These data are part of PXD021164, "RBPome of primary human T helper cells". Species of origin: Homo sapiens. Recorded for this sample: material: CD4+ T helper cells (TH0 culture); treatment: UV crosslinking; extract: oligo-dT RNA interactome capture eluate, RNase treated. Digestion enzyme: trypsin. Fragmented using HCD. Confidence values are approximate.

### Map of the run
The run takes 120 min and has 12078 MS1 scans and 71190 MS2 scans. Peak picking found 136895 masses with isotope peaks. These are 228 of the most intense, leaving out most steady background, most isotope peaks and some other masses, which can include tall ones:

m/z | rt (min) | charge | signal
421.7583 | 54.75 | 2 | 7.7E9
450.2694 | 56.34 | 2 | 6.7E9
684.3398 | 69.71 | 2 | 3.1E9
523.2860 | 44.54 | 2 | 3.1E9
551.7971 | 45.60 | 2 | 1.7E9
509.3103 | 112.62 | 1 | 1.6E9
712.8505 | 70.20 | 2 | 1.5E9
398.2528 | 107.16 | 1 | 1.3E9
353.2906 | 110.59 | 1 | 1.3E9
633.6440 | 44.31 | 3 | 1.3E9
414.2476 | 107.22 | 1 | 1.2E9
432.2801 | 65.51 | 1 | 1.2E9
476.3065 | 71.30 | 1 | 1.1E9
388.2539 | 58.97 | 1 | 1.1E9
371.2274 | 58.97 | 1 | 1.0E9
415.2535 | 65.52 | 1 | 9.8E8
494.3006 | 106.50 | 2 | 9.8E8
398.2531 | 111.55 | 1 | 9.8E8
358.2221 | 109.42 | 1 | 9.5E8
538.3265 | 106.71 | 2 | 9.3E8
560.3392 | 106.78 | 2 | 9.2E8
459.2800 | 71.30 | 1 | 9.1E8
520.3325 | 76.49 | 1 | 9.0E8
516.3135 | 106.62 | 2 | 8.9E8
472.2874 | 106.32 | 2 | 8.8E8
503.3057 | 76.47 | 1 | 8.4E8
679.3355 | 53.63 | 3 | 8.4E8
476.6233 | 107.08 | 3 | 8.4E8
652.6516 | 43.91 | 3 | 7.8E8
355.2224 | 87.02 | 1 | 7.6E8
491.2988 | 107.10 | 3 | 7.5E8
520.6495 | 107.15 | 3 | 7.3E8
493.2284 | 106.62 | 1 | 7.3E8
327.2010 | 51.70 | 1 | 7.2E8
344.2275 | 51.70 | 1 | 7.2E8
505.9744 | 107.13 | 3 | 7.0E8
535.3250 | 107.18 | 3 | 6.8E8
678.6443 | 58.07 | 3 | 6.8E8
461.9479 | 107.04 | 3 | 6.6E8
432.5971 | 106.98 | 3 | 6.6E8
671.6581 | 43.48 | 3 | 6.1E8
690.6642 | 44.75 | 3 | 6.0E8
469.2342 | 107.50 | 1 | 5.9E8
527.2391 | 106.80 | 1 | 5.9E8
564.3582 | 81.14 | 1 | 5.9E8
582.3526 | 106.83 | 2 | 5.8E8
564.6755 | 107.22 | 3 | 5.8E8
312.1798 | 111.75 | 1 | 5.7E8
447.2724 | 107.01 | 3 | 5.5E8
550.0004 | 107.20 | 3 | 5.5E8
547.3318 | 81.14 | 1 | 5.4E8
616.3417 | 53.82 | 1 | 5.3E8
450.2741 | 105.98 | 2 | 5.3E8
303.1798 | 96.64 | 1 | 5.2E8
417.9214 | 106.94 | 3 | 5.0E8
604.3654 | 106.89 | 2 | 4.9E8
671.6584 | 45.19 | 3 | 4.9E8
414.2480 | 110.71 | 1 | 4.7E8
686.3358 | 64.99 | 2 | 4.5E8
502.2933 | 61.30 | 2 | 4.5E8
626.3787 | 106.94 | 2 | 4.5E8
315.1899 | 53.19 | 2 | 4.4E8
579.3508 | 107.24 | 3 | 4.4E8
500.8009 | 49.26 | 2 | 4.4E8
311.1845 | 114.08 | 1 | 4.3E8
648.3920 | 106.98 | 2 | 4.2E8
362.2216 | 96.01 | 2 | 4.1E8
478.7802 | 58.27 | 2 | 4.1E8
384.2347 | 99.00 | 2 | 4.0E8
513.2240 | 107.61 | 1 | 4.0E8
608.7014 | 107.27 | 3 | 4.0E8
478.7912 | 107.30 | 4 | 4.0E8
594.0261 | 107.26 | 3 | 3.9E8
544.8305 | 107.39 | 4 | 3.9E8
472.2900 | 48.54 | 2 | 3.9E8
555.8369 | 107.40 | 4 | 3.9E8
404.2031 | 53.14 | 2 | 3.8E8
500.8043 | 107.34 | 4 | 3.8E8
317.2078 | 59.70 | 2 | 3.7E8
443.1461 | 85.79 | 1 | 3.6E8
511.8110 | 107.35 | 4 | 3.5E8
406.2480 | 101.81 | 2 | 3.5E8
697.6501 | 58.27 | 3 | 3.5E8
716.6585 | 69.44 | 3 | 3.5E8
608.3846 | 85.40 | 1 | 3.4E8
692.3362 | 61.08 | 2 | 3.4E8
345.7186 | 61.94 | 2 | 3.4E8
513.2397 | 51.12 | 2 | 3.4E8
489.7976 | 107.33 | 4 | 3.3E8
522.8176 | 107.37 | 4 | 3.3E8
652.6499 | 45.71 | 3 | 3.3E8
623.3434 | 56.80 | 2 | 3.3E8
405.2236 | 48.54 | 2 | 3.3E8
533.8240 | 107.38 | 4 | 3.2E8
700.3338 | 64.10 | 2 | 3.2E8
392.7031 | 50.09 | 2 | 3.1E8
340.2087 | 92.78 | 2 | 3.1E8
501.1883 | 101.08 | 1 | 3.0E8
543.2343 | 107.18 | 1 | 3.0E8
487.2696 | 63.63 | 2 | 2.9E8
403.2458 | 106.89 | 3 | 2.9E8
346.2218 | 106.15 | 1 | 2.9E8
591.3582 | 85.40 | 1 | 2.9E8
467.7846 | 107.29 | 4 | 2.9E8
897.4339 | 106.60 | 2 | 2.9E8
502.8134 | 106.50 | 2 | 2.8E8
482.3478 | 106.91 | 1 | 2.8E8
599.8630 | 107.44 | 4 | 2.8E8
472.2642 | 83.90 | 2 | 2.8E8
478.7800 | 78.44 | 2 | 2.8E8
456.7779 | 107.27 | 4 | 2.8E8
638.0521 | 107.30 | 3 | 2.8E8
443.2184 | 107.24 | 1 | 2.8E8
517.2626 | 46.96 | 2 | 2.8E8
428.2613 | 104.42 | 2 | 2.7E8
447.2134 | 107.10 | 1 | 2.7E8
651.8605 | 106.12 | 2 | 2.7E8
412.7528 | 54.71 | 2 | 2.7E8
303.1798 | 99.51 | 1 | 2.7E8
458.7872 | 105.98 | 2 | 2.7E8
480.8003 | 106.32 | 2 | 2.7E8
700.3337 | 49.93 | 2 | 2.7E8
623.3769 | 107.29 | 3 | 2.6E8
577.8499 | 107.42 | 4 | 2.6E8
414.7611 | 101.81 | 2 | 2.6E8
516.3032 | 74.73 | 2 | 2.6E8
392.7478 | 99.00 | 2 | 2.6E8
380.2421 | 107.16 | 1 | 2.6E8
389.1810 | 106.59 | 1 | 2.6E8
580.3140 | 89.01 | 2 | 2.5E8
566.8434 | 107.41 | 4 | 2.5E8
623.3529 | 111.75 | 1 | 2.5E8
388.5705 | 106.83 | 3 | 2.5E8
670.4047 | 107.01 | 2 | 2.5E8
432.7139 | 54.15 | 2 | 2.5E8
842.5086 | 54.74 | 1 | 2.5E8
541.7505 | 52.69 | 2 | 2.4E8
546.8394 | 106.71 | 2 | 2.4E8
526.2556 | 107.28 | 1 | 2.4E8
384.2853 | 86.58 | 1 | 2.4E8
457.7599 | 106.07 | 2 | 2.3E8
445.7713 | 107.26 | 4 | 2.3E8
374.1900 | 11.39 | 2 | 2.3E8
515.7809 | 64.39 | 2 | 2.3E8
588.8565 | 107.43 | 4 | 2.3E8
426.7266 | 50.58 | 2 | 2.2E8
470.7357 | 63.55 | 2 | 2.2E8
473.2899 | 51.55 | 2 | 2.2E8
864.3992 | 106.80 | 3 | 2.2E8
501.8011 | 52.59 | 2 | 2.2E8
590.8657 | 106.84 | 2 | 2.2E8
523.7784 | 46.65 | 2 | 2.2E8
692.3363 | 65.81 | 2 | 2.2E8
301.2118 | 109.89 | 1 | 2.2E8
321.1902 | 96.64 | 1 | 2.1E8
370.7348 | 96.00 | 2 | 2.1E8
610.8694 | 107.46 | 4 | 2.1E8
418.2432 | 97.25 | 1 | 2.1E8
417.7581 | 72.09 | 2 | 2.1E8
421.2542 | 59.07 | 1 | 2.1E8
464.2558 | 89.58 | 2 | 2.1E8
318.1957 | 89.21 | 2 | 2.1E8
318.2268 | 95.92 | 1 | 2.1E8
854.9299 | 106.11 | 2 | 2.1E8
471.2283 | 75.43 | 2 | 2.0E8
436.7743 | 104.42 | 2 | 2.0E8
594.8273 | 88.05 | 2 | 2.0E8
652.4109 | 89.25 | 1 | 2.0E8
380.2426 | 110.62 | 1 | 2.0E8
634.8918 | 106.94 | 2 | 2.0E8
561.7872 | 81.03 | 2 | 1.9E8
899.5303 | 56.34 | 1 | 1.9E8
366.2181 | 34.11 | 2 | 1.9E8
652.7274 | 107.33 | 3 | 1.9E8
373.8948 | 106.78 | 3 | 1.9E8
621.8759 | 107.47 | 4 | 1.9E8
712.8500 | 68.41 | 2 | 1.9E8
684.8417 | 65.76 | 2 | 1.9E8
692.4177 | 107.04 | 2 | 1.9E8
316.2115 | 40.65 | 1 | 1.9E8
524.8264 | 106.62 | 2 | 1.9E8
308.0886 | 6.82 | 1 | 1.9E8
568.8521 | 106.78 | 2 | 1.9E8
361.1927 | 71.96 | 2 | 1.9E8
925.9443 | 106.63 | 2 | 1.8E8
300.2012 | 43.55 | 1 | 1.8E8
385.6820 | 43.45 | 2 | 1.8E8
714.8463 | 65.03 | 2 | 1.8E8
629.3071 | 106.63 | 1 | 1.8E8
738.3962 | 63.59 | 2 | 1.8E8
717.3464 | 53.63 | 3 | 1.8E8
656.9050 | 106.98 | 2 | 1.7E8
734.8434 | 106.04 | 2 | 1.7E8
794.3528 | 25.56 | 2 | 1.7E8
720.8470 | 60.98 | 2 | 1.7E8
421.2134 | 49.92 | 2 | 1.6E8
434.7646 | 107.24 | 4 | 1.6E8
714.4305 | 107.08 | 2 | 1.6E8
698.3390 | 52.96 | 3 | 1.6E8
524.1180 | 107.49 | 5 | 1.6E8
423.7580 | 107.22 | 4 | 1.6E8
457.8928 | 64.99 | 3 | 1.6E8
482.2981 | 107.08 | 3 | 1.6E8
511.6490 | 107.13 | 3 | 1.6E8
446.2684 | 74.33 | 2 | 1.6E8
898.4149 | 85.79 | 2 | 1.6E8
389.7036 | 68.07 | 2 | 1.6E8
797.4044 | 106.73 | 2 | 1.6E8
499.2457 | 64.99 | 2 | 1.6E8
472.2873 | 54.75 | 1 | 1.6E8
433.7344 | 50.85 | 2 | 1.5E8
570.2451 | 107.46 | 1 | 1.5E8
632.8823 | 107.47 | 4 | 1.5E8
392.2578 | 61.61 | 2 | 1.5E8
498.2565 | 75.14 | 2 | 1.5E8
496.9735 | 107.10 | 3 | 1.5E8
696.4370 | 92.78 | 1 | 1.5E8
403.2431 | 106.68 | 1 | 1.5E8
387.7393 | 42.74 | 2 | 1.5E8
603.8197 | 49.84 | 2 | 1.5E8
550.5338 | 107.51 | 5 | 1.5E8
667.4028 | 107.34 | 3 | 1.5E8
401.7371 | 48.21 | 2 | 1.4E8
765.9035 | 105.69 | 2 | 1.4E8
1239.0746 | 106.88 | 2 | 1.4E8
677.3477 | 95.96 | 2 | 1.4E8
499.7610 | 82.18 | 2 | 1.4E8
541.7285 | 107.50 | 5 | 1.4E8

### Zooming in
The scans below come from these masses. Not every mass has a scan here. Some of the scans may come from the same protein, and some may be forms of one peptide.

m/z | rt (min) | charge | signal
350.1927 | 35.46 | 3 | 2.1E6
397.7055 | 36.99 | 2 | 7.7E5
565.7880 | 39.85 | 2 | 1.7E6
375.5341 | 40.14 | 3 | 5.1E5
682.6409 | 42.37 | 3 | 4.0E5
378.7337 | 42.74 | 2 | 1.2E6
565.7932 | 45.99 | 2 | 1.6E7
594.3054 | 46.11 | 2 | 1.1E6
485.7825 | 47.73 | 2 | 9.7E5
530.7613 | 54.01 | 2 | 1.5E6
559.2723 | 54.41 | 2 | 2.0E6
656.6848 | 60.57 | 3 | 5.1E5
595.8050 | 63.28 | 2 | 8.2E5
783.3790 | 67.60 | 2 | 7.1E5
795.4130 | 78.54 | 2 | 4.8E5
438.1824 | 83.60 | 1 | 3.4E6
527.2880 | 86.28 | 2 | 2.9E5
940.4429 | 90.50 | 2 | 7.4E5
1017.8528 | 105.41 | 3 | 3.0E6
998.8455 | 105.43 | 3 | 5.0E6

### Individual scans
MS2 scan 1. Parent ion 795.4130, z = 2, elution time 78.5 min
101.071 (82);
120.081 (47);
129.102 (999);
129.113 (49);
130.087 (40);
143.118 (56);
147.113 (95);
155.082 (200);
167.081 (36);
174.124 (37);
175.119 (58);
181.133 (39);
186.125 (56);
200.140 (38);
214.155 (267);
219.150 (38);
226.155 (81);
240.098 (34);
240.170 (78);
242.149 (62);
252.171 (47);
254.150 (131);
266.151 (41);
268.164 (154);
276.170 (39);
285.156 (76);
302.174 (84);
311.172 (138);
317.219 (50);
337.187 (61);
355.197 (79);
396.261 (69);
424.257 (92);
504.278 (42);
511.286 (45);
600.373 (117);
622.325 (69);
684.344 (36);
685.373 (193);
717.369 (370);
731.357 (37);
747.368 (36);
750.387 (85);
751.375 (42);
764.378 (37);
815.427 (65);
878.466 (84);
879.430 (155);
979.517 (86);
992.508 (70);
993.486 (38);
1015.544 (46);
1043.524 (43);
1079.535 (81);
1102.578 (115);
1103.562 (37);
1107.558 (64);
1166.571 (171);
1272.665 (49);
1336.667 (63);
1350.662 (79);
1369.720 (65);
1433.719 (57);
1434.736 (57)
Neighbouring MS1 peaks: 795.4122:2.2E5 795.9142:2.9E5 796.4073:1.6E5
Rank 1: [Carbamidomethyl]-VPGISSIEQGM[Oxidation]TGLK
Conf.: fairly confident
Protein: YTH domain-containing family protein 3 (YTHDF3, Q7Z739)
Fragment annotation: 101.071 [Q immonium] | 129.102 [a1] | 130.087 [y1-NH3] | 147.113 [y1] | 155.082 [internal PG] | 226.155 [a2] | 254.150 [b2] | 268.164 [internal PGI] | 311.172 [b3] | 317.219 [y3] | 355.197 [internal PGIS] | 396.261 [a4] | 424.257 [b4] | 511.286 [b5] | 622.325 [y6] | 685.373 [y14-CH4SO^2] | 717.369 [y14^2] | 750.387 [y7] | 815.427 [y8-CH4SO] | 879.430 [y8] | 992.508 [y9] | 1015.544 [y10-CH4SO] | 1079.535 [y10] | 1102.578 [y11-CH4SO] | 1166.571 [y11] | 1336.667 [y13] | 1433.719 [y14]

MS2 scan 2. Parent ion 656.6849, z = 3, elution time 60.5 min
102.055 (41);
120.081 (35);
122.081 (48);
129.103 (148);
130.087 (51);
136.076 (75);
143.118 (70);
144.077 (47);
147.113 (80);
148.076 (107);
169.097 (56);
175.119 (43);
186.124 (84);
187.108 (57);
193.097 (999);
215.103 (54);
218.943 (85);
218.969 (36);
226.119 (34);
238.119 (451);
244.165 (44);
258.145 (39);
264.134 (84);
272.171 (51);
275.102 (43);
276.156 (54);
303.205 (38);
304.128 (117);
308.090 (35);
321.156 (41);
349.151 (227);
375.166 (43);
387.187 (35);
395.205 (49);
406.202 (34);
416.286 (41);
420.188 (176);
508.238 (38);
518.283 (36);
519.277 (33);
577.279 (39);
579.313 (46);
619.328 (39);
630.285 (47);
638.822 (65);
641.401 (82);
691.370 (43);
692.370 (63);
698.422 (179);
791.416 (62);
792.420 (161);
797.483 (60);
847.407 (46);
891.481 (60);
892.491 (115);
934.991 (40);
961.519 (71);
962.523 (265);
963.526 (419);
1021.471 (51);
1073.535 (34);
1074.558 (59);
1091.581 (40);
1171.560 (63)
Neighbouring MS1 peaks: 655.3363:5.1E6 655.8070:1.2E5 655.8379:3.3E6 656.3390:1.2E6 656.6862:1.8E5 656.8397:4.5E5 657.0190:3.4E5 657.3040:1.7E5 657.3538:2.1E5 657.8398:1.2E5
Rank 1: VDATRPEATTEVGPQIGVK
Conf.: fairly confident
Protein: Msx2-interacting protein (SPEN, Q96T58)
Fragment annotation: 102.055 [E immonium] | 129.103 [y1-H2O] | 130.087 [y1-NH3] | 147.113 [y1] | 187.108 [a2] | 215.103 [b2] | 258.145 [a3] | 303.205 [y3] | 387.187 [b4] | 416.286 [y4] | 577.279 [b11-H2O^2] | 641.401 [y6] | 698.422 [y7] | 797.483 [y8] | 934.991 [y18^2] | 1171.560 [b11]

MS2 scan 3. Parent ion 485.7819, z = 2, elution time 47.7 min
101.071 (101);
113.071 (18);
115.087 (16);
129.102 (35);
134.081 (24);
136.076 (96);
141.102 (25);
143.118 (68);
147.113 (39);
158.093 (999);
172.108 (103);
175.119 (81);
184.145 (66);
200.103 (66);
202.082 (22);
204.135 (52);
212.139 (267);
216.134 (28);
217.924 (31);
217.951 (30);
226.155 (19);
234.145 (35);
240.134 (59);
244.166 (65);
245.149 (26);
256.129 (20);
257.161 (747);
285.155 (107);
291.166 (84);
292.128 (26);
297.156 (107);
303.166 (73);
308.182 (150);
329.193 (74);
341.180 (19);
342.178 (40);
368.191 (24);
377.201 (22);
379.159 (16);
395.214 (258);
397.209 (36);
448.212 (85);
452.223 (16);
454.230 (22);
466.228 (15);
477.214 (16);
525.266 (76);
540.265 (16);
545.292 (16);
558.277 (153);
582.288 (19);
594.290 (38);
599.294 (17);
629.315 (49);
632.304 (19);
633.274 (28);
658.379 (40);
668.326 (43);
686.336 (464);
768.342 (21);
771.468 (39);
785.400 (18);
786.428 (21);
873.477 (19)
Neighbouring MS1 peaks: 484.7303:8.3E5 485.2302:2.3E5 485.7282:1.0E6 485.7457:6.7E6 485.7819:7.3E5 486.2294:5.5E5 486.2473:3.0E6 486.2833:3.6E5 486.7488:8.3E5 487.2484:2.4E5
Rank 1: [Carbamidomethyl]-AAILETAPK
Conf.: tentative
Protein: Ribosome-binding protein 1 (RRBP1, Q9P2E9), if the peptide is right
Fragment annotation: 101.071 [a1] | 129.102 [y1-H2O] | 147.113 [y1] | 172.108 [a2] | 200.103 [b2] | 226.155 [y2-H2O] | 244.166 [y2] | 545.292 [y5] | 658.379 [y6] | 771.468 [y7]

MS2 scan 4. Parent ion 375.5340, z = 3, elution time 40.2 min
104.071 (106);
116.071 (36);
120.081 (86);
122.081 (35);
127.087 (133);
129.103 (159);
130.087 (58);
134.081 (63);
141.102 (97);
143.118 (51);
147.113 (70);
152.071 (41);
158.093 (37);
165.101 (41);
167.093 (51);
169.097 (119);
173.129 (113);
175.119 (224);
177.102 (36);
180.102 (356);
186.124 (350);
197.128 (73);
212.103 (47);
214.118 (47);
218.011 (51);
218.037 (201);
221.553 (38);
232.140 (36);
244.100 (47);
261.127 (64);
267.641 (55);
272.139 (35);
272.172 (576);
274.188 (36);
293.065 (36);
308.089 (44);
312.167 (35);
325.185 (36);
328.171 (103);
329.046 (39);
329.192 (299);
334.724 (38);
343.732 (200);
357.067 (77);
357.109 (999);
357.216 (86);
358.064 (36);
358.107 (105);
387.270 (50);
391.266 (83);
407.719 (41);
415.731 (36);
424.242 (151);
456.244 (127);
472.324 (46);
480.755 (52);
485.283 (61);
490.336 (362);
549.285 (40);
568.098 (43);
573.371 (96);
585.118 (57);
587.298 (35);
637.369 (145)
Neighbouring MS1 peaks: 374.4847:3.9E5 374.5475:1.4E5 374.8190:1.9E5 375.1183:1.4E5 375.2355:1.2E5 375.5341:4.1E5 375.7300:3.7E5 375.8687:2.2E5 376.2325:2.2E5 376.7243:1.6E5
Rank 1: NVPNLH[Carbamidomethyl]VM[Oxidation]K
Conf.: tentative
Protein: Small ribosomal subunit protein eS10 (RPS10, P46783) (or a close relative), if the peptide is right
Fragment annotation: 129.103 [y1-H2O] | 130.087 [y1-NH3] | 147.113 [y1] | 186.124 [a2] | 214.118 [b2] | 407.719 [y6^2] | 424.242 [y7-CH4SO^2] | 456.244 [y7^2] | 587.298 [y4]

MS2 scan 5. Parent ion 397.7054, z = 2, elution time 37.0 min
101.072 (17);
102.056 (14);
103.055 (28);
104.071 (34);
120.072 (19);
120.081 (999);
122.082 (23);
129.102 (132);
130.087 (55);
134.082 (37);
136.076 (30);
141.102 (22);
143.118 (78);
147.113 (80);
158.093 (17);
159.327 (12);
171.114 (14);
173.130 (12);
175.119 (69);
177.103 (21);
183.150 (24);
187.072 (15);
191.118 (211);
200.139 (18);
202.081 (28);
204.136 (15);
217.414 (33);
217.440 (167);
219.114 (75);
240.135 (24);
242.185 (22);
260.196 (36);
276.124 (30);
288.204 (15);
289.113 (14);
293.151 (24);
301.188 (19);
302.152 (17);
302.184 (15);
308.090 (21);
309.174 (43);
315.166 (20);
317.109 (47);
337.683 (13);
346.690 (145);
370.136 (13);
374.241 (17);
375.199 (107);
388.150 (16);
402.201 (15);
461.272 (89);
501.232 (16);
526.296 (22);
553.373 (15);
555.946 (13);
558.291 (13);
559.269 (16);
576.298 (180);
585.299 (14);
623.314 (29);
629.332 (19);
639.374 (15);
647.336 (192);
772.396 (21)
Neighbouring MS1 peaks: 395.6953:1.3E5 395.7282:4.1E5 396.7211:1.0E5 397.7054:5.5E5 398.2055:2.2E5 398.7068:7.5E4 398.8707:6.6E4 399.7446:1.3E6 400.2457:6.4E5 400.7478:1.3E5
Rank 1: FADSNLK
Conf.: confident
Protein: Msx2-interacting protein (SPEN, Q96T58)
Fragment annotation: 120.081 [F immonium] | 129.102 [y1-H2O] | 130.087 [y1-NH3] | 147.113 [y1] | 187.072 [internal AD] | 191.118 [a2] | 202.081 [internal SN] | 219.114 [b2] | 242.185 [y2-H2O] | 260.196 [y2] | 315.166 [y6-H2O^2] | 317.109 [internal DSN] | 374.241 [y3] | 461.272 [y4] | 558.291 [y5-H2O] | 559.269 [y5-NH3] | 576.298 [y5] | 629.332 [y6-H2O] | 647.336 [y6]

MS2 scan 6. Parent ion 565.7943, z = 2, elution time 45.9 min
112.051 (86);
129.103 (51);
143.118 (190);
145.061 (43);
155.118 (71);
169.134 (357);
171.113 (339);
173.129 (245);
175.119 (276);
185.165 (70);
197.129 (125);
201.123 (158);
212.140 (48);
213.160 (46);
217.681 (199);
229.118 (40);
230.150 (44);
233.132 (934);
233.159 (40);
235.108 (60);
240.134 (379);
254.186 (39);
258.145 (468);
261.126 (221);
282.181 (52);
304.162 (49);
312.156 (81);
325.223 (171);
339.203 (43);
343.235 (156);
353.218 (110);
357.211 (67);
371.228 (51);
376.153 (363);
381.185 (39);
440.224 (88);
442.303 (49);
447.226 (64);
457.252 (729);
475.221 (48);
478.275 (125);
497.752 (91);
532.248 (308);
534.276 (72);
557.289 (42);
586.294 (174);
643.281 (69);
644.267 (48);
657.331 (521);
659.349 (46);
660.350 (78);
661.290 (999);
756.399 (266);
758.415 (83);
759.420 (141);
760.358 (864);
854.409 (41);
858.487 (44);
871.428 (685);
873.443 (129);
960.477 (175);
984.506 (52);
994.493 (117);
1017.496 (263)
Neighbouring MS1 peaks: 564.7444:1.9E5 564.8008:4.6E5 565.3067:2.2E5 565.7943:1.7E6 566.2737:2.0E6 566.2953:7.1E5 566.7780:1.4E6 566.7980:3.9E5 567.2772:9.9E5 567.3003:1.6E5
Rank 1: LGSLVENNER
Conf.: confident
Protein: Eukaryotic translation initiation factor 3 subunit C-like protein (EIF3CL, B5ME19) (or a close relative)
Fragment annotation: 143.118 [a2] | 171.113 [b2] | 175.119 [y1] | 230.150 [a3] | 240.134 [b3-H2O] | 258.145 [b3] | 304.162 [y2] | 343.235 [a4] | 353.218 [b4-H2O] | 357.211 [internal GSLV] | 371.228 [b4] | 532.248 [y4] | 643.281 [y5-H2O] | 644.267 [y5-NH3] | 661.290 [y5] | 760.358 [y6] | 873.443 [y7] | 960.477 [y8] | 1017.496 [y9]
Apparently also in the isolation window: M[Oxidation]IDVAEPGQR, charge 2, m/z 566.28; its peaks: 261.126 [b2] | 376.153 [b3] | 457.252 [y4] | 475.221 [b4] | 586.294 [y5] | 657.331 [y6] | 756.399 [y7] | 871.428 [y8] | 984.506 [y9]

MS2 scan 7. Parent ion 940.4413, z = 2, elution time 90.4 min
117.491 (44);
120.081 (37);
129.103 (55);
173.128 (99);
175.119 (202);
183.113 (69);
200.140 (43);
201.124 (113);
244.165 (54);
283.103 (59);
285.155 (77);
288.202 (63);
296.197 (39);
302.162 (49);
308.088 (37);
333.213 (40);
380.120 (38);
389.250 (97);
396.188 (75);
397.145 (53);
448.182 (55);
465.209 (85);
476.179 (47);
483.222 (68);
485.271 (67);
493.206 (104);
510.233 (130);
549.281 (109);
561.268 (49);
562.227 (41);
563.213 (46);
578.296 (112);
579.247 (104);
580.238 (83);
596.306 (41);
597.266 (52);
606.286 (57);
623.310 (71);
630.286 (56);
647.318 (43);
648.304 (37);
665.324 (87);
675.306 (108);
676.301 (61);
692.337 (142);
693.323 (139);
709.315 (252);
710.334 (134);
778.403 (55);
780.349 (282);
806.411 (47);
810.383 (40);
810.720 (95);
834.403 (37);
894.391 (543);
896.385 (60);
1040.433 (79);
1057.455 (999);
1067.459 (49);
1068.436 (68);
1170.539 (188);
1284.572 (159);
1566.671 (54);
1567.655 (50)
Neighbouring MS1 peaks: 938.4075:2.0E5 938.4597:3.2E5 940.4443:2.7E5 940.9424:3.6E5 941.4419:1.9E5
Rank 1: LSLD[Dehydrated]GQNIYNAC[Carbamidomethyl]C[Carbamidomethyl]TLR
Conf.: fairly confident
Protein: Polypyrimidine tract-binding protein 1 (PTBP1, P26599)
Fragment annotation: 173.128 [a2] | 175.119 [y1] | 183.113 [b2-H2O] | 201.124 [b2] | 283.103 [internal D[Dehydrated]GQ] | 288.202 [y2] | 296.197 [b3-H2O] | 389.250 [y3] | 396.188 [internal LD[Dehydrated]GQ] | 397.145 [internal D[Dehydrated]GQN] | 549.281 [y4] | 578.296 [b6-H2O] | 596.306 [b6] | 692.337 [b7-H2O] | 693.323 [b7-NH3] | 709.315 [y5] | 780.349 [y6] | 806.411 [b8-NH3] | 894.391 [y7] | 1040.433 [y8-NH3] | 1057.455 [y8] | 1170.539 [y9] | 1284.572 [y10] | 1566.671 [y13]

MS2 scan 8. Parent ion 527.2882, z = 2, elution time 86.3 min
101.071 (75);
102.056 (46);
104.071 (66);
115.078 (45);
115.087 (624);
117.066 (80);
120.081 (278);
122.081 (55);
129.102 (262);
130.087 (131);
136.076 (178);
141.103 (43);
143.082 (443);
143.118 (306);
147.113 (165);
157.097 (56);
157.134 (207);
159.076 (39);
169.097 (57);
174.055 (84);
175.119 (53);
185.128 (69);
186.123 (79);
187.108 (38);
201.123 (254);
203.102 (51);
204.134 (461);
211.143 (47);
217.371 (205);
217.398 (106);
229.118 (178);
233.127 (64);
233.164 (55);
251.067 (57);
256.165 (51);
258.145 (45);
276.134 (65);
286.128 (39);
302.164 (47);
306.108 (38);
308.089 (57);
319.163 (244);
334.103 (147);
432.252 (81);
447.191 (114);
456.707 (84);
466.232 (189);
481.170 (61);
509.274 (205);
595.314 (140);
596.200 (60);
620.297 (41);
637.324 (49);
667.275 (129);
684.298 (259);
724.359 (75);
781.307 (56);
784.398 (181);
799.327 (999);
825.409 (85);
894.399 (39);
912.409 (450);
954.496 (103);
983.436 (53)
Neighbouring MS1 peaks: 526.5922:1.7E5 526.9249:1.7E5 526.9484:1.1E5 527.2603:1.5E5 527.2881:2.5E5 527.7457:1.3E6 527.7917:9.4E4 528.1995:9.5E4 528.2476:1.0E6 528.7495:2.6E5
Rank 1: VGIFQSFQK
Conf.: fairly confident
Protein: Probable ATP-dependent RNA helicase DDX28 (DDX28, Q9NUL7)
Fragment annotation: 101.071 [Q immonium] | 120.081 [F immonium] | 129.102 [a2] | 130.087 [y1-NH3] | 147.113 [y1] | 157.097 [b2] | 258.145 [y2-NH3] | 319.163 [y5^2] | 509.274 [y4] | 620.297 [y5-NH3] | 637.324 [y5] | 784.398 [y6] | 954.496 [y8]

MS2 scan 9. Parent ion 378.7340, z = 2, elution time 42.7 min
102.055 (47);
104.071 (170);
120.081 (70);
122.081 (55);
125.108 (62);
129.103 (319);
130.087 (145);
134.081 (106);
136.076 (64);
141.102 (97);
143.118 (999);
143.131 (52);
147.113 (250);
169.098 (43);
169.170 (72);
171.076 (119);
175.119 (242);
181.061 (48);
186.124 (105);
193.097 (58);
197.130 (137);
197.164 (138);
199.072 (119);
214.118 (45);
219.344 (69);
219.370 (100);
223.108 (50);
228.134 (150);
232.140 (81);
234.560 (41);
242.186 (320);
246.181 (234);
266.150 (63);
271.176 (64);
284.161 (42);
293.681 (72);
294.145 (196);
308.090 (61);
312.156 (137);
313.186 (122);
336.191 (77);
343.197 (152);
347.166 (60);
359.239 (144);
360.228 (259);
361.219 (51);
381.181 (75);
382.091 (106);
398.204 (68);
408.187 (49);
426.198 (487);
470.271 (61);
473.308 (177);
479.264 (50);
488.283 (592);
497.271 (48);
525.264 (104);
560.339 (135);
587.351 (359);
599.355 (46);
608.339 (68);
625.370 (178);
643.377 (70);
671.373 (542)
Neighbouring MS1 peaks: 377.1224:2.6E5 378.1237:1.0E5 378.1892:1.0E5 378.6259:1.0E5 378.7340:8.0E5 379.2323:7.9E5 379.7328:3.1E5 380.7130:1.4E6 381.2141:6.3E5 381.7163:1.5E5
Rank 1: LT[Dehydrated]SLNVK
Conf.: fairly confident
Protein: Polypyrimidine tract-binding protein 1 (PTBP1, P26599) (or a close relative)
Fragment annotation: 129.103 [y1-H2O] | 130.087 [y1-NH3] | 147.113 [y1] | 197.130 [b2] | 246.181 [y2] | 266.150 [b3-H2O] | 284.161 [b3] | 313.186 [y6-H2O^2] | 343.197 [y3-NH3] | 360.228 [y3] | 398.204 [internal T[Dehydrated]SLN] | 473.308 [y4] | 560.339 [y5] | 625.370 [y6-H2O] | 643.377 [y6]

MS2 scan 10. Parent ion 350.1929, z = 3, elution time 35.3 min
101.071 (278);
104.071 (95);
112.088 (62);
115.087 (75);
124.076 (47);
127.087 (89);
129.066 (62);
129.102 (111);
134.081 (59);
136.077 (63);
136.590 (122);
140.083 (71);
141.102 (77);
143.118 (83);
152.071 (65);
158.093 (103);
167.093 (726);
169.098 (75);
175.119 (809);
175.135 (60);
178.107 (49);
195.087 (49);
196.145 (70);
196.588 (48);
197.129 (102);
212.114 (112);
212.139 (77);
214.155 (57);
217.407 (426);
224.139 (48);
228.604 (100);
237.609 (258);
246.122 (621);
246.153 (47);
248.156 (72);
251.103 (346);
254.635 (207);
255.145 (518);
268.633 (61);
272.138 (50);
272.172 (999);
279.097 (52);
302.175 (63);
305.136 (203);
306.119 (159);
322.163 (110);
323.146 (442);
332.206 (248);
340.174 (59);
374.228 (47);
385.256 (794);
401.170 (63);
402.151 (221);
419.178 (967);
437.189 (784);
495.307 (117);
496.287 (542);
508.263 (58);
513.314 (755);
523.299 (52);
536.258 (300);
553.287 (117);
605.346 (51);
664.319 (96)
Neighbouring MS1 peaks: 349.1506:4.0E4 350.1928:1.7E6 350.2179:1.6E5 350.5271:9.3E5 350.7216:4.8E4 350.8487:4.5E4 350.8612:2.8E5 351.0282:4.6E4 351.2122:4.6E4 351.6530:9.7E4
Rank 1: [Carbamidomethyl]-HQNVQLPR
Conf.: leaning
Also possible: H[Carbamidomethyl]QNVQLPR (doubtful)
Too few site-determining ions to place the modification firmly.
Protein: Polypyrimidine tract-binding protein 1 (PTBP1, P26599)
Fragment annotation (best match): 101.071 [Q immonium] | 112.088 [R-NH3 immonium] | 136.590 [y2^2] | 158.093 [y1-NH3] | 167.093 [a1] | 175.119 [y1] | 195.087 [b1] | 255.145 [y2-NH3] | 268.633 [b4^2] | 272.172 [y2] | 305.136 [b2-H2O] | 306.119 [b2-NH3] | 323.146 [b2] | 385.256 [y3] | 419.178 [b3-H2O] | 437.189 [b3] | 495.307 [y4-H2O] | 496.287 [y4-NH3] | 508.263 [a4] | 513.314 [y4] | 536.258 [b4] | 664.319 [b5]

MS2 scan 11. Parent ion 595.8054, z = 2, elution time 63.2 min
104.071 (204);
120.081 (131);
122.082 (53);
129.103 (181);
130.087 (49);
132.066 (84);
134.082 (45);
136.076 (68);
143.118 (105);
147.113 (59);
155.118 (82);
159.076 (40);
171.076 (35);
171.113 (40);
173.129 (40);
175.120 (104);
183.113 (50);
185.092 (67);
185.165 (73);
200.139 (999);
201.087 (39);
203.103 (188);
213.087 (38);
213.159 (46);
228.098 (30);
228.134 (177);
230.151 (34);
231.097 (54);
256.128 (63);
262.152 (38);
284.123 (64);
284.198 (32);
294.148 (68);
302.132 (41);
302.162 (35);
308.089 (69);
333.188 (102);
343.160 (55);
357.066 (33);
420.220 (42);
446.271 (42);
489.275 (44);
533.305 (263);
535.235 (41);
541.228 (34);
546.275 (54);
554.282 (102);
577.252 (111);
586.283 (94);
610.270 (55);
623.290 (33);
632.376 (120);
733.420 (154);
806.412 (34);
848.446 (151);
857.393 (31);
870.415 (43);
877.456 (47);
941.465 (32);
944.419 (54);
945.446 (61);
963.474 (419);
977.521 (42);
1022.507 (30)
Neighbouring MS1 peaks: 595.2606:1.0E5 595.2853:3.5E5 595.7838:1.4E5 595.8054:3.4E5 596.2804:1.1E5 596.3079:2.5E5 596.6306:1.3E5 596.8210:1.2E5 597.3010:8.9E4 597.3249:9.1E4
Rank 1: [Carbamidomethyl]-GLDDTVSIASR
Conf.: tentative
Protein: Msx2-interacting protein (SPEN, Q96T58), if the peptide is right
Fragment annotation: 159.076 [internal AS] | 175.120 [y1] | 200.139 [a2] | 228.134 [b2] | 262.152 [y2] | 333.188 [y3] | 343.160 [b3] | 446.271 [y4] | 533.305 [y5] | 541.228 [b5-H2O] | 632.376 [y6] | 733.420 [y7] | 848.446 [y8] | 963.474 [y9]

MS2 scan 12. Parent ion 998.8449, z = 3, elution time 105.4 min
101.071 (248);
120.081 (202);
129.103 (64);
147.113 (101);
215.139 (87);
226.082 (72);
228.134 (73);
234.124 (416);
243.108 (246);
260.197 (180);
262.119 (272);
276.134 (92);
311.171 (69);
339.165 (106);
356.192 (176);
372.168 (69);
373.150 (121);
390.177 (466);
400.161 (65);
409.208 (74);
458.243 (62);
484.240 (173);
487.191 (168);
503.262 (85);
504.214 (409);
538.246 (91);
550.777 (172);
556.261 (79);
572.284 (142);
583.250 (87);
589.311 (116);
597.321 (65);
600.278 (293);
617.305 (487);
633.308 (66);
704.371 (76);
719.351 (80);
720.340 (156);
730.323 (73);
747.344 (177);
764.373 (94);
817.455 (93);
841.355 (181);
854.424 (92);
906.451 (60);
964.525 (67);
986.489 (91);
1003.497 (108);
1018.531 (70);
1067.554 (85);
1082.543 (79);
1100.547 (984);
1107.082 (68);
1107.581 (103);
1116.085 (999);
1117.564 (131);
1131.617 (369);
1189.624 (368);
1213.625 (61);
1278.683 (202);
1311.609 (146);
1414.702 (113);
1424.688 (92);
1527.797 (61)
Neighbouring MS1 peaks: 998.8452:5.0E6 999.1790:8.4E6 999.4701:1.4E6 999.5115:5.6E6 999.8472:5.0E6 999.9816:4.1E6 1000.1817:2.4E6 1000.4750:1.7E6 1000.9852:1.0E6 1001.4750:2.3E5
Rank 1: NFQNIFPPSATLHLSNIPPSVSEEDLK
Conf.: confident
Protein: Polypyrimidine tract-binding protein 1 (PTBP1, P26599)
Fragment annotation: 101.071 [Q immonium] | 120.081 [F immonium] | 129.103 [y1-H2O] | 147.113 [y1] | 215.139 [internal TL] | 228.134 [internal NI] | 234.124 [a2] | 243.108 [internal QN] | 260.197 [y2] | 262.119 [b2] | 276.134 [internal FQ] | 356.192 [internal QNI] | 372.168 [b3-H2O] | 373.150 [b3-NH3] | 390.177 [b3] | 487.191 [b4-NH3] | 503.262 [internal FQNI] | 504.214 [b4] | 550.777 [y10^2] | 589.311 [a5] | 600.278 [b5-NH3] | 617.305 [b5] | 633.308 [y5] | 720.340 [y6] | 747.344 [b6-NH3] | 764.373 [b6] | 906.451 [y8] | 1003.497 [y9] | 1067.554 [y20^2] | 1082.543 [y10-H2O] | 1100.547 [y10] | 1107.082 [y21-H2O^2] | 1107.581 [y21-H2O^2 iso1] | 1116.085 [y21^2] | 1189.624 [y22^2] | 1213.625 [y11] | 1414.702 [y13] | 1527.797 [y14]

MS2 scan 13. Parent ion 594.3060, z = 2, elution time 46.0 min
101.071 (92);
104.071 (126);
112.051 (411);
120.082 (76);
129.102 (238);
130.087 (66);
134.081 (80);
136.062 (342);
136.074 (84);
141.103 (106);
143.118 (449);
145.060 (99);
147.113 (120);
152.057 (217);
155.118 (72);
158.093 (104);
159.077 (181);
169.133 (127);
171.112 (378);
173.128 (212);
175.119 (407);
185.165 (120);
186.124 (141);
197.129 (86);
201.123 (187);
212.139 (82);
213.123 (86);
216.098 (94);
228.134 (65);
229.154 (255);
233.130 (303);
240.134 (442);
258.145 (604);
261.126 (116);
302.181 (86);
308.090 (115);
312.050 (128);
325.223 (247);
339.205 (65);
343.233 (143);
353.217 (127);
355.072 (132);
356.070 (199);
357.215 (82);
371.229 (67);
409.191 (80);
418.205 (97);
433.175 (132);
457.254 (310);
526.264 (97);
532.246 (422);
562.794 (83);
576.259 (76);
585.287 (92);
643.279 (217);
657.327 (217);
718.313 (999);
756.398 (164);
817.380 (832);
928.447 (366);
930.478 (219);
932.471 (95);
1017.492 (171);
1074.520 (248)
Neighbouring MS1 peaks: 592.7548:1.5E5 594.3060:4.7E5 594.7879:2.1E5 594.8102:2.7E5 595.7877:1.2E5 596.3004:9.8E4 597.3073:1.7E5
Relative to scan 6, the neutral mass is about 57.02 Da heavier. Shared peaks include that scan's b2, b3, b4, y1 and y4. Shifted by that mass: scan 6's y5 to 718.313, y6 to 817.380, y8 to 1017.492, y9 to 1074.520.
Rank 1: LGSLVE[Carbamidomethyl]NNER
Conf.: fairly confident
Protein: Eukaryotic translation initiation factor 3 subunit C-like protein (EIF3CL, B5ME19) (or a close relative)
Fragment annotation: 143.118 [a2] | 145.060 [internal GS] | 158.093 [y1-NH3] | 171.112 [b2] | 173.128 [internal SL-CO] | 175.119 [y1] | 201.123 [internal SL] | 240.134 [b3-H2O] | 258.145 [b3] | 343.233 [a4] | 353.217 [b4-H2O] | 357.215 [internal GSLV] | 371.229 [b4] | 409.191 [y6^2] | 418.205 [y3] | 532.246 [y4] | 718.313 [y5] | 817.380 [y6] | 1017.492 [y8] | 1074.520 [y9]

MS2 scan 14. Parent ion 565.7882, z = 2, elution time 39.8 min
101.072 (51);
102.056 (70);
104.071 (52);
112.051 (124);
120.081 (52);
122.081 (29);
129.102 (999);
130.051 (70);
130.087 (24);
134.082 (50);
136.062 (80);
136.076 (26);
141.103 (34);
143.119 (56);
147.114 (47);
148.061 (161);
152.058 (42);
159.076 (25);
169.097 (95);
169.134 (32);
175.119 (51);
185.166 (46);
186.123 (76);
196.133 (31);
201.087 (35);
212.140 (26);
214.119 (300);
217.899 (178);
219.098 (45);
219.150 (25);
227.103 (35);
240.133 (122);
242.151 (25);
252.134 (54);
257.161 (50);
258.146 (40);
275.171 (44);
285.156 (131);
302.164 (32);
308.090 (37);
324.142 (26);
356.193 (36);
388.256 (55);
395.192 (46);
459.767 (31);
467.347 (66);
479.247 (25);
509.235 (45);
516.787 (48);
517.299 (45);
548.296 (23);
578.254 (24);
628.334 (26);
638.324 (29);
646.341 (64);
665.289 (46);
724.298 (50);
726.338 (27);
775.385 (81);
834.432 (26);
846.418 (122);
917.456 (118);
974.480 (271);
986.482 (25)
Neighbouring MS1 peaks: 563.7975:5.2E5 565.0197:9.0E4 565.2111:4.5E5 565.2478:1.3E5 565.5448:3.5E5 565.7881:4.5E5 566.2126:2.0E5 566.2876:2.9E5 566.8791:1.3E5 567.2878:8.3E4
Rank 1: [Carbamidomethyl]-VGAAEEELQK
Conf.: fairly confident
Protein: Ribosome-binding protein 1 (RRBP1, Q9P2E9)
Fragment annotation: 101.072 [Q immonium] | 102.056 [E immonium] | 129.102 [a1] | 130.087 [y1-NH3] | 147.114 [y1] | 186.123 [a2] | 201.087 [internal AE] | 214.119 [b2] | 242.151 [internal LQ] | 257.161 [a3] | 258.146 [y2-NH3] | 275.171 [y2] | 285.156 [b3] | 356.193 [b4] | 388.256 [y3] | 517.299 [y4] | 628.334 [y5-H2O] | 646.341 [y5] | 775.385 [y6] | 846.418 [y7] | 917.456 [y8] | 974.480 [y9]

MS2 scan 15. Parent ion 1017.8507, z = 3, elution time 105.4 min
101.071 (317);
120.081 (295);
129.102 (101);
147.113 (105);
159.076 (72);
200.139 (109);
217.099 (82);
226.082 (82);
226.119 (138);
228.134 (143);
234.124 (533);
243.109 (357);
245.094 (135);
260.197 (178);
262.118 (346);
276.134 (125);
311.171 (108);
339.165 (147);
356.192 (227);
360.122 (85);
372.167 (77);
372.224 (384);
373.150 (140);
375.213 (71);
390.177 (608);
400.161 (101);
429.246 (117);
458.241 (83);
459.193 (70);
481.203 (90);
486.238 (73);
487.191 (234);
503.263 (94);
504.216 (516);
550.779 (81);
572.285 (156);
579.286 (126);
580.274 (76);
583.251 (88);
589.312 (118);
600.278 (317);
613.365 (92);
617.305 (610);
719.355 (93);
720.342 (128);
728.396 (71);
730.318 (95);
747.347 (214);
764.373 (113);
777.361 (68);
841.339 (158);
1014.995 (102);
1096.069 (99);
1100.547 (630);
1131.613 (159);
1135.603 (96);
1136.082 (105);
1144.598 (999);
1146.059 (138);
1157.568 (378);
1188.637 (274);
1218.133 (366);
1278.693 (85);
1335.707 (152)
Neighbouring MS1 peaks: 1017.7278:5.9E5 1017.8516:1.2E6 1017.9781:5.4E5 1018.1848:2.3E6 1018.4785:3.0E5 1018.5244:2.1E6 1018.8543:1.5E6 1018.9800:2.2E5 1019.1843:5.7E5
Rank 1: no peptide assigned

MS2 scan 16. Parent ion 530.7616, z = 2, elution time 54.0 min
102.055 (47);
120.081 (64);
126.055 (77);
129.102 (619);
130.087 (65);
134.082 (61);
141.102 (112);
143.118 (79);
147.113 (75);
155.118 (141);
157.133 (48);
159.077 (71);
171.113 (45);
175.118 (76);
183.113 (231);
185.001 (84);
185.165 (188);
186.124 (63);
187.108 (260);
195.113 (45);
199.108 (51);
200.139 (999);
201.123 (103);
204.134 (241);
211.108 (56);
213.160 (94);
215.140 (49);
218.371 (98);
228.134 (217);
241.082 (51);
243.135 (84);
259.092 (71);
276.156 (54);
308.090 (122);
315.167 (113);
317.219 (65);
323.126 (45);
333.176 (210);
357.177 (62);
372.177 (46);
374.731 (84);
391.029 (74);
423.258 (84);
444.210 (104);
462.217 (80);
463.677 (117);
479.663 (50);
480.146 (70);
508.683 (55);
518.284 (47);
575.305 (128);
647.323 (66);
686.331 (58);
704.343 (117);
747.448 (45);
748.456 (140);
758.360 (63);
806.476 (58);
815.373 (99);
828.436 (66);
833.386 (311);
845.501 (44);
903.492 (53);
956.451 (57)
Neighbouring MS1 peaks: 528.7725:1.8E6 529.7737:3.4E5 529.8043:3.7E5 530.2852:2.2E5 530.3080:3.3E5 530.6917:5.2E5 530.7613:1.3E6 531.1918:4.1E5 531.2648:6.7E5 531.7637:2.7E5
Rank 1: VQEEIEEGK
Conf.: confident
Protein: LHFPL tetraspan subfamily member 2 protein (LHFPL2, Q6ZUX7)
Fragment annotation: 102.055 [E immonium] | 129.102 [y1-H2O] | 130.087 [y1-NH3] | 147.113 [y1] | 186.124 [y2-H2O] | 187.108 [y2-NH3] | 200.139 [a2] | 204.134 [y2] | 211.108 [b2-NH3] | 215.140 [internal EI-CO] | 228.134 [b2] | 241.082 [internal EE-H2O] | 243.135 [internal EI] | 259.092 [internal EE] | 315.167 [y3-H2O] | 333.176 [y3] | 357.177 [b3] | 372.177 [internal EEI] | 444.210 [y4-H2O] | 462.217 [y4] | 575.305 [y5] | 686.331 [y6-H2O] | 704.343 [y6] | 815.373 [y7-H2O] | 833.386 [y7]

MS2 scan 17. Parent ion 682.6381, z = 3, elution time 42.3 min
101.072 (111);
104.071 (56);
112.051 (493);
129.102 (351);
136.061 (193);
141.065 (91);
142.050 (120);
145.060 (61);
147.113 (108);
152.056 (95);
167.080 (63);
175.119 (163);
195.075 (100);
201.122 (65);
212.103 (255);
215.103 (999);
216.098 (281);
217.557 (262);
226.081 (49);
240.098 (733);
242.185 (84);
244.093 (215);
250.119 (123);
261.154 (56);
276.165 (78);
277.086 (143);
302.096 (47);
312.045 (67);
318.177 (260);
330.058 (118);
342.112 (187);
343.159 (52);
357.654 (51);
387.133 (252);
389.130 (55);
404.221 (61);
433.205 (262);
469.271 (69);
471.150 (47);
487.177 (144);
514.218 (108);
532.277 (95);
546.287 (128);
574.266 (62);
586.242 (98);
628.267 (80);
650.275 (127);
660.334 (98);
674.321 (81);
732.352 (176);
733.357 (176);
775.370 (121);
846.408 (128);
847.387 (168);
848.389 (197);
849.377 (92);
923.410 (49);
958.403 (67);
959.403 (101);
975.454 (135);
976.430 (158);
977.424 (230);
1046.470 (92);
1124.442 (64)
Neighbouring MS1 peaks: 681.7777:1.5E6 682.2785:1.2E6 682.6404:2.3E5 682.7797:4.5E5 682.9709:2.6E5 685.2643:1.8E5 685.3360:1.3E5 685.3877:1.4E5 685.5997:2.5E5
Rank 1: [Carbamidomethyl]-DAQDVQASQAEADQQQTR
Conf.: doubtful
Also possible: D[Carbamidomethyl]AQDVQASQAEADQQQTR (doubtful)
Too few site-determining ions to place the modification firmly.
Protein: Ribosome-binding protein 1 (RRBP1, Q9P2E9), if the peptide is right
Fragment annotation (best match): 101.072 [Q immonium] | 145.060 [a1] | 175.119 [y1] | 216.098 [a2] | 226.081 [b2-H2O] | 244.093 [b2] | 276.165 [y2] | 404.221 [y3] | 487.177 [b4] | 532.277 [y4] | 586.242 [b5] | 660.334 [y5] | 775.370 [y6] | 846.408 [y7] | 975.454 [y8] | 1046.470 [y9]

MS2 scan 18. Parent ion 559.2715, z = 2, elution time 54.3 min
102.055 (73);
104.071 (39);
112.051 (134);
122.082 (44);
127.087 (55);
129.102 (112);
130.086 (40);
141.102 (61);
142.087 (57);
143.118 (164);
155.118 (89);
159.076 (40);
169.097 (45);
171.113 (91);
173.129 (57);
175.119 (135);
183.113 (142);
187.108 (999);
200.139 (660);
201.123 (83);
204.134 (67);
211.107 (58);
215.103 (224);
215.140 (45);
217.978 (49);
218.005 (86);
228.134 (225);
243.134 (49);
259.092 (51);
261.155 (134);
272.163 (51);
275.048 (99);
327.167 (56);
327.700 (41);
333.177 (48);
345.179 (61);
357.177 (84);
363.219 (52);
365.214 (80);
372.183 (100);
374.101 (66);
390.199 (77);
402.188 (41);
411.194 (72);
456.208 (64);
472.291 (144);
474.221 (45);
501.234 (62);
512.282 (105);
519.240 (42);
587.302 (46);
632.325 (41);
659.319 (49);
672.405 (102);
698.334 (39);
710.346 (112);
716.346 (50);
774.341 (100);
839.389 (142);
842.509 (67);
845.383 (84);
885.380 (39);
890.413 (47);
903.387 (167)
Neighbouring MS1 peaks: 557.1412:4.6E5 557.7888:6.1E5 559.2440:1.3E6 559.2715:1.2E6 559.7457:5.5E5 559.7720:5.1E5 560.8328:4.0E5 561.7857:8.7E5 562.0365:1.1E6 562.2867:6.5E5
Rank 1: VQEEIEE[Carbamidomethyl]GK
Conf.: tentative
Also possible: VQEEIE[Carbamidomethyl]EGK (doubtful); VQEEIEEGK[Carbamidomethyl] (doubtful)
Too few site-determining ions to place the modification firmly.
Protein: LHFPL tetraspan subfamily member 2 protein (LHFPL2, Q6ZUX7), if the peptide is right
Fragment annotation (best match): 102.055 [E immonium] | 129.102 [y1-H2O] | 130.086 [y1-NH3] | 187.108 [y2-NH3] | 200.139 [a2] | 204.134 [y2] | 211.107 [b2-NH3] | 228.134 [b2] | 357.177 [b3] | 390.199 [y3] | 501.234 [y4-H2O] | 519.240 [y4] | 632.325 [y5] | 890.413 [y7]

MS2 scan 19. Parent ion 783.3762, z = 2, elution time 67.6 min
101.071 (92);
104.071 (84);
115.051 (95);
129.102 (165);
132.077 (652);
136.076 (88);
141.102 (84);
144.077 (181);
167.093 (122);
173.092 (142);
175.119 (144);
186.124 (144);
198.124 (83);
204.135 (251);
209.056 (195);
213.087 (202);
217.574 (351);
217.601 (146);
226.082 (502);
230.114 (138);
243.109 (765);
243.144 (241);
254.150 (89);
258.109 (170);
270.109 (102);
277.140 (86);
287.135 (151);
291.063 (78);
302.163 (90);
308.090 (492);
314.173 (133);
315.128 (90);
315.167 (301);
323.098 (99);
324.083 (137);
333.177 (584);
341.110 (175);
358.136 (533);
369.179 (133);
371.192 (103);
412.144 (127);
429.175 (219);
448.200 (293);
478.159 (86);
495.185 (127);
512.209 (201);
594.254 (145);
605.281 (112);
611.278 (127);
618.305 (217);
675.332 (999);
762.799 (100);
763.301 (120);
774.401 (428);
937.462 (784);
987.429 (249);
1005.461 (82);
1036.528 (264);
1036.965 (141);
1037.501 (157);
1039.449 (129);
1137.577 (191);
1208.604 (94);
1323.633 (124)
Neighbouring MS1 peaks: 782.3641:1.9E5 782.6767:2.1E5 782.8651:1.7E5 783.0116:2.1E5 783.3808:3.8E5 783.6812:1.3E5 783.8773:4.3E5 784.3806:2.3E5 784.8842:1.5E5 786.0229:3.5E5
Rank 1: NQDATVYVGGLDE[Carbamidomethyl]K
Conf.: tentative
Also possible: NQDATVYVGGLDEK[Carbamidomethyl] (doubtful)
Too few site-determining ions to place the modification firmly.
Protein: Splicing factor 3B subunit 4 (SF3B4, Q15427), if the peptide is right
Fragment annotation (best match): 101.071 [Q immonium] | 115.051 [internal GG] | 129.102 [y1-H2O] | 136.076 [Y immonium] | 173.092 [internal AT] | 226.082 [b2-NH3] | 243.109 [b2] | 315.128 [internal QDA] | 315.167 [y2-H2O] | 333.177 [y2] | 341.110 [b3-NH3] | 358.136 [b3] | 412.144 [b4-NH3] | 429.175 [b4] | 448.200 [y3] | 512.209 [b5-H2O] | 611.278 [b6-H2O] | 618.305 [y5] | 675.332 [y6] | 774.401 [y7] | 937.462 [y8] | 1005.461 [b10] | 1036.528 [y9] | 1137.577 [y10] | 1208.604 [y11] | 1323.633 [y12]

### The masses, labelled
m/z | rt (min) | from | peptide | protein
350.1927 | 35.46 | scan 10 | [Carbamidomethyl]-HQNVQLPR (site uncertain) | PTBP1
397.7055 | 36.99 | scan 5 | FADSNLK | SPEN
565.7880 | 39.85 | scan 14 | [Carbamidomethyl]-VGAAEEELQK | RRBP1
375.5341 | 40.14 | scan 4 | NVPNLH[Carbamidomethyl]VM[Oxidation]K (only a guess) | RPS10 (or a close relative), if the peptide is right
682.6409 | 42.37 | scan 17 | [Carbamidomethyl]-DAQDVQASQAEADQQQTR (only a guess) | RRBP1, if the peptide is right
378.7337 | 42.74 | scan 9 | LT[Dehydrated]SLNVK | PTBP1 (or a close relative)
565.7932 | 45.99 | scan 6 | LGSLVENNER | EIF3CL (or a close relative)
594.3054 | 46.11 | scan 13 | LGSLVE[Carbamidomethyl]NNER | EIF3CL (or a close relative)
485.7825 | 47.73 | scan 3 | [Carbamidomethyl]-AAILETAPK (only a guess) | RRBP1, if the peptide is right
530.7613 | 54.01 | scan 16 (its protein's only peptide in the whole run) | VQEEIEEGK | LHFPL2 (rests on one peptide)
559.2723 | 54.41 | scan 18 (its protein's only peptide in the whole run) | VQEEIEE[Carbamidomethyl]GK (only a guess) | LHFPL2, if the peptide is right (rests on one peptide)
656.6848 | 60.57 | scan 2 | VDATRPEATTEVGPQIGVK | SPEN
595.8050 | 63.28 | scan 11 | [Carbamidomethyl]-GLDDTVSIASR (uncertain) | SPEN, if the peptide is right
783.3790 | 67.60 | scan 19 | NQDATVYVGGLDE[Carbamidomethyl]K (uncertain) | SF3B4, if the peptide is right
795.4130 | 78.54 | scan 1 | [Carbamidomethyl]-VPGISSIEQGM[Oxidation]TGLK | YTHDF3
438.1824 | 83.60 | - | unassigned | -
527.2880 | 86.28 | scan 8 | VGIFQSFQK | DDX28
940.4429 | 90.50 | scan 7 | LSLD[Dehydrated]GQNIYNAC[Carbamidomethyl]C[Carbamidomethyl]TLR | PTBP1
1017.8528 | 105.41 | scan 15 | unassigned | -
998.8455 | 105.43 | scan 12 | NFQNIFPPSATLHLSNIPPSVSEEDLK | PTBP1

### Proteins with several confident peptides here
- Scans 2 and 5: 2 peptides of Msx2-interacting protein (SPEN, Q96T58). These scans cover residues 988-994 and 2006-2024 of its 3664 residues. Scan 11 may belong here too.
- Scans 7, 9, 10 and 12: 4 peptides of Polypyrimidine tract-binding protein 1 (PTBP1, P26599). These scans cover residues 239-254, 260-266, 437-444 and 471-497 of its 557 residues. 1 of the peptides could also come from a close relative.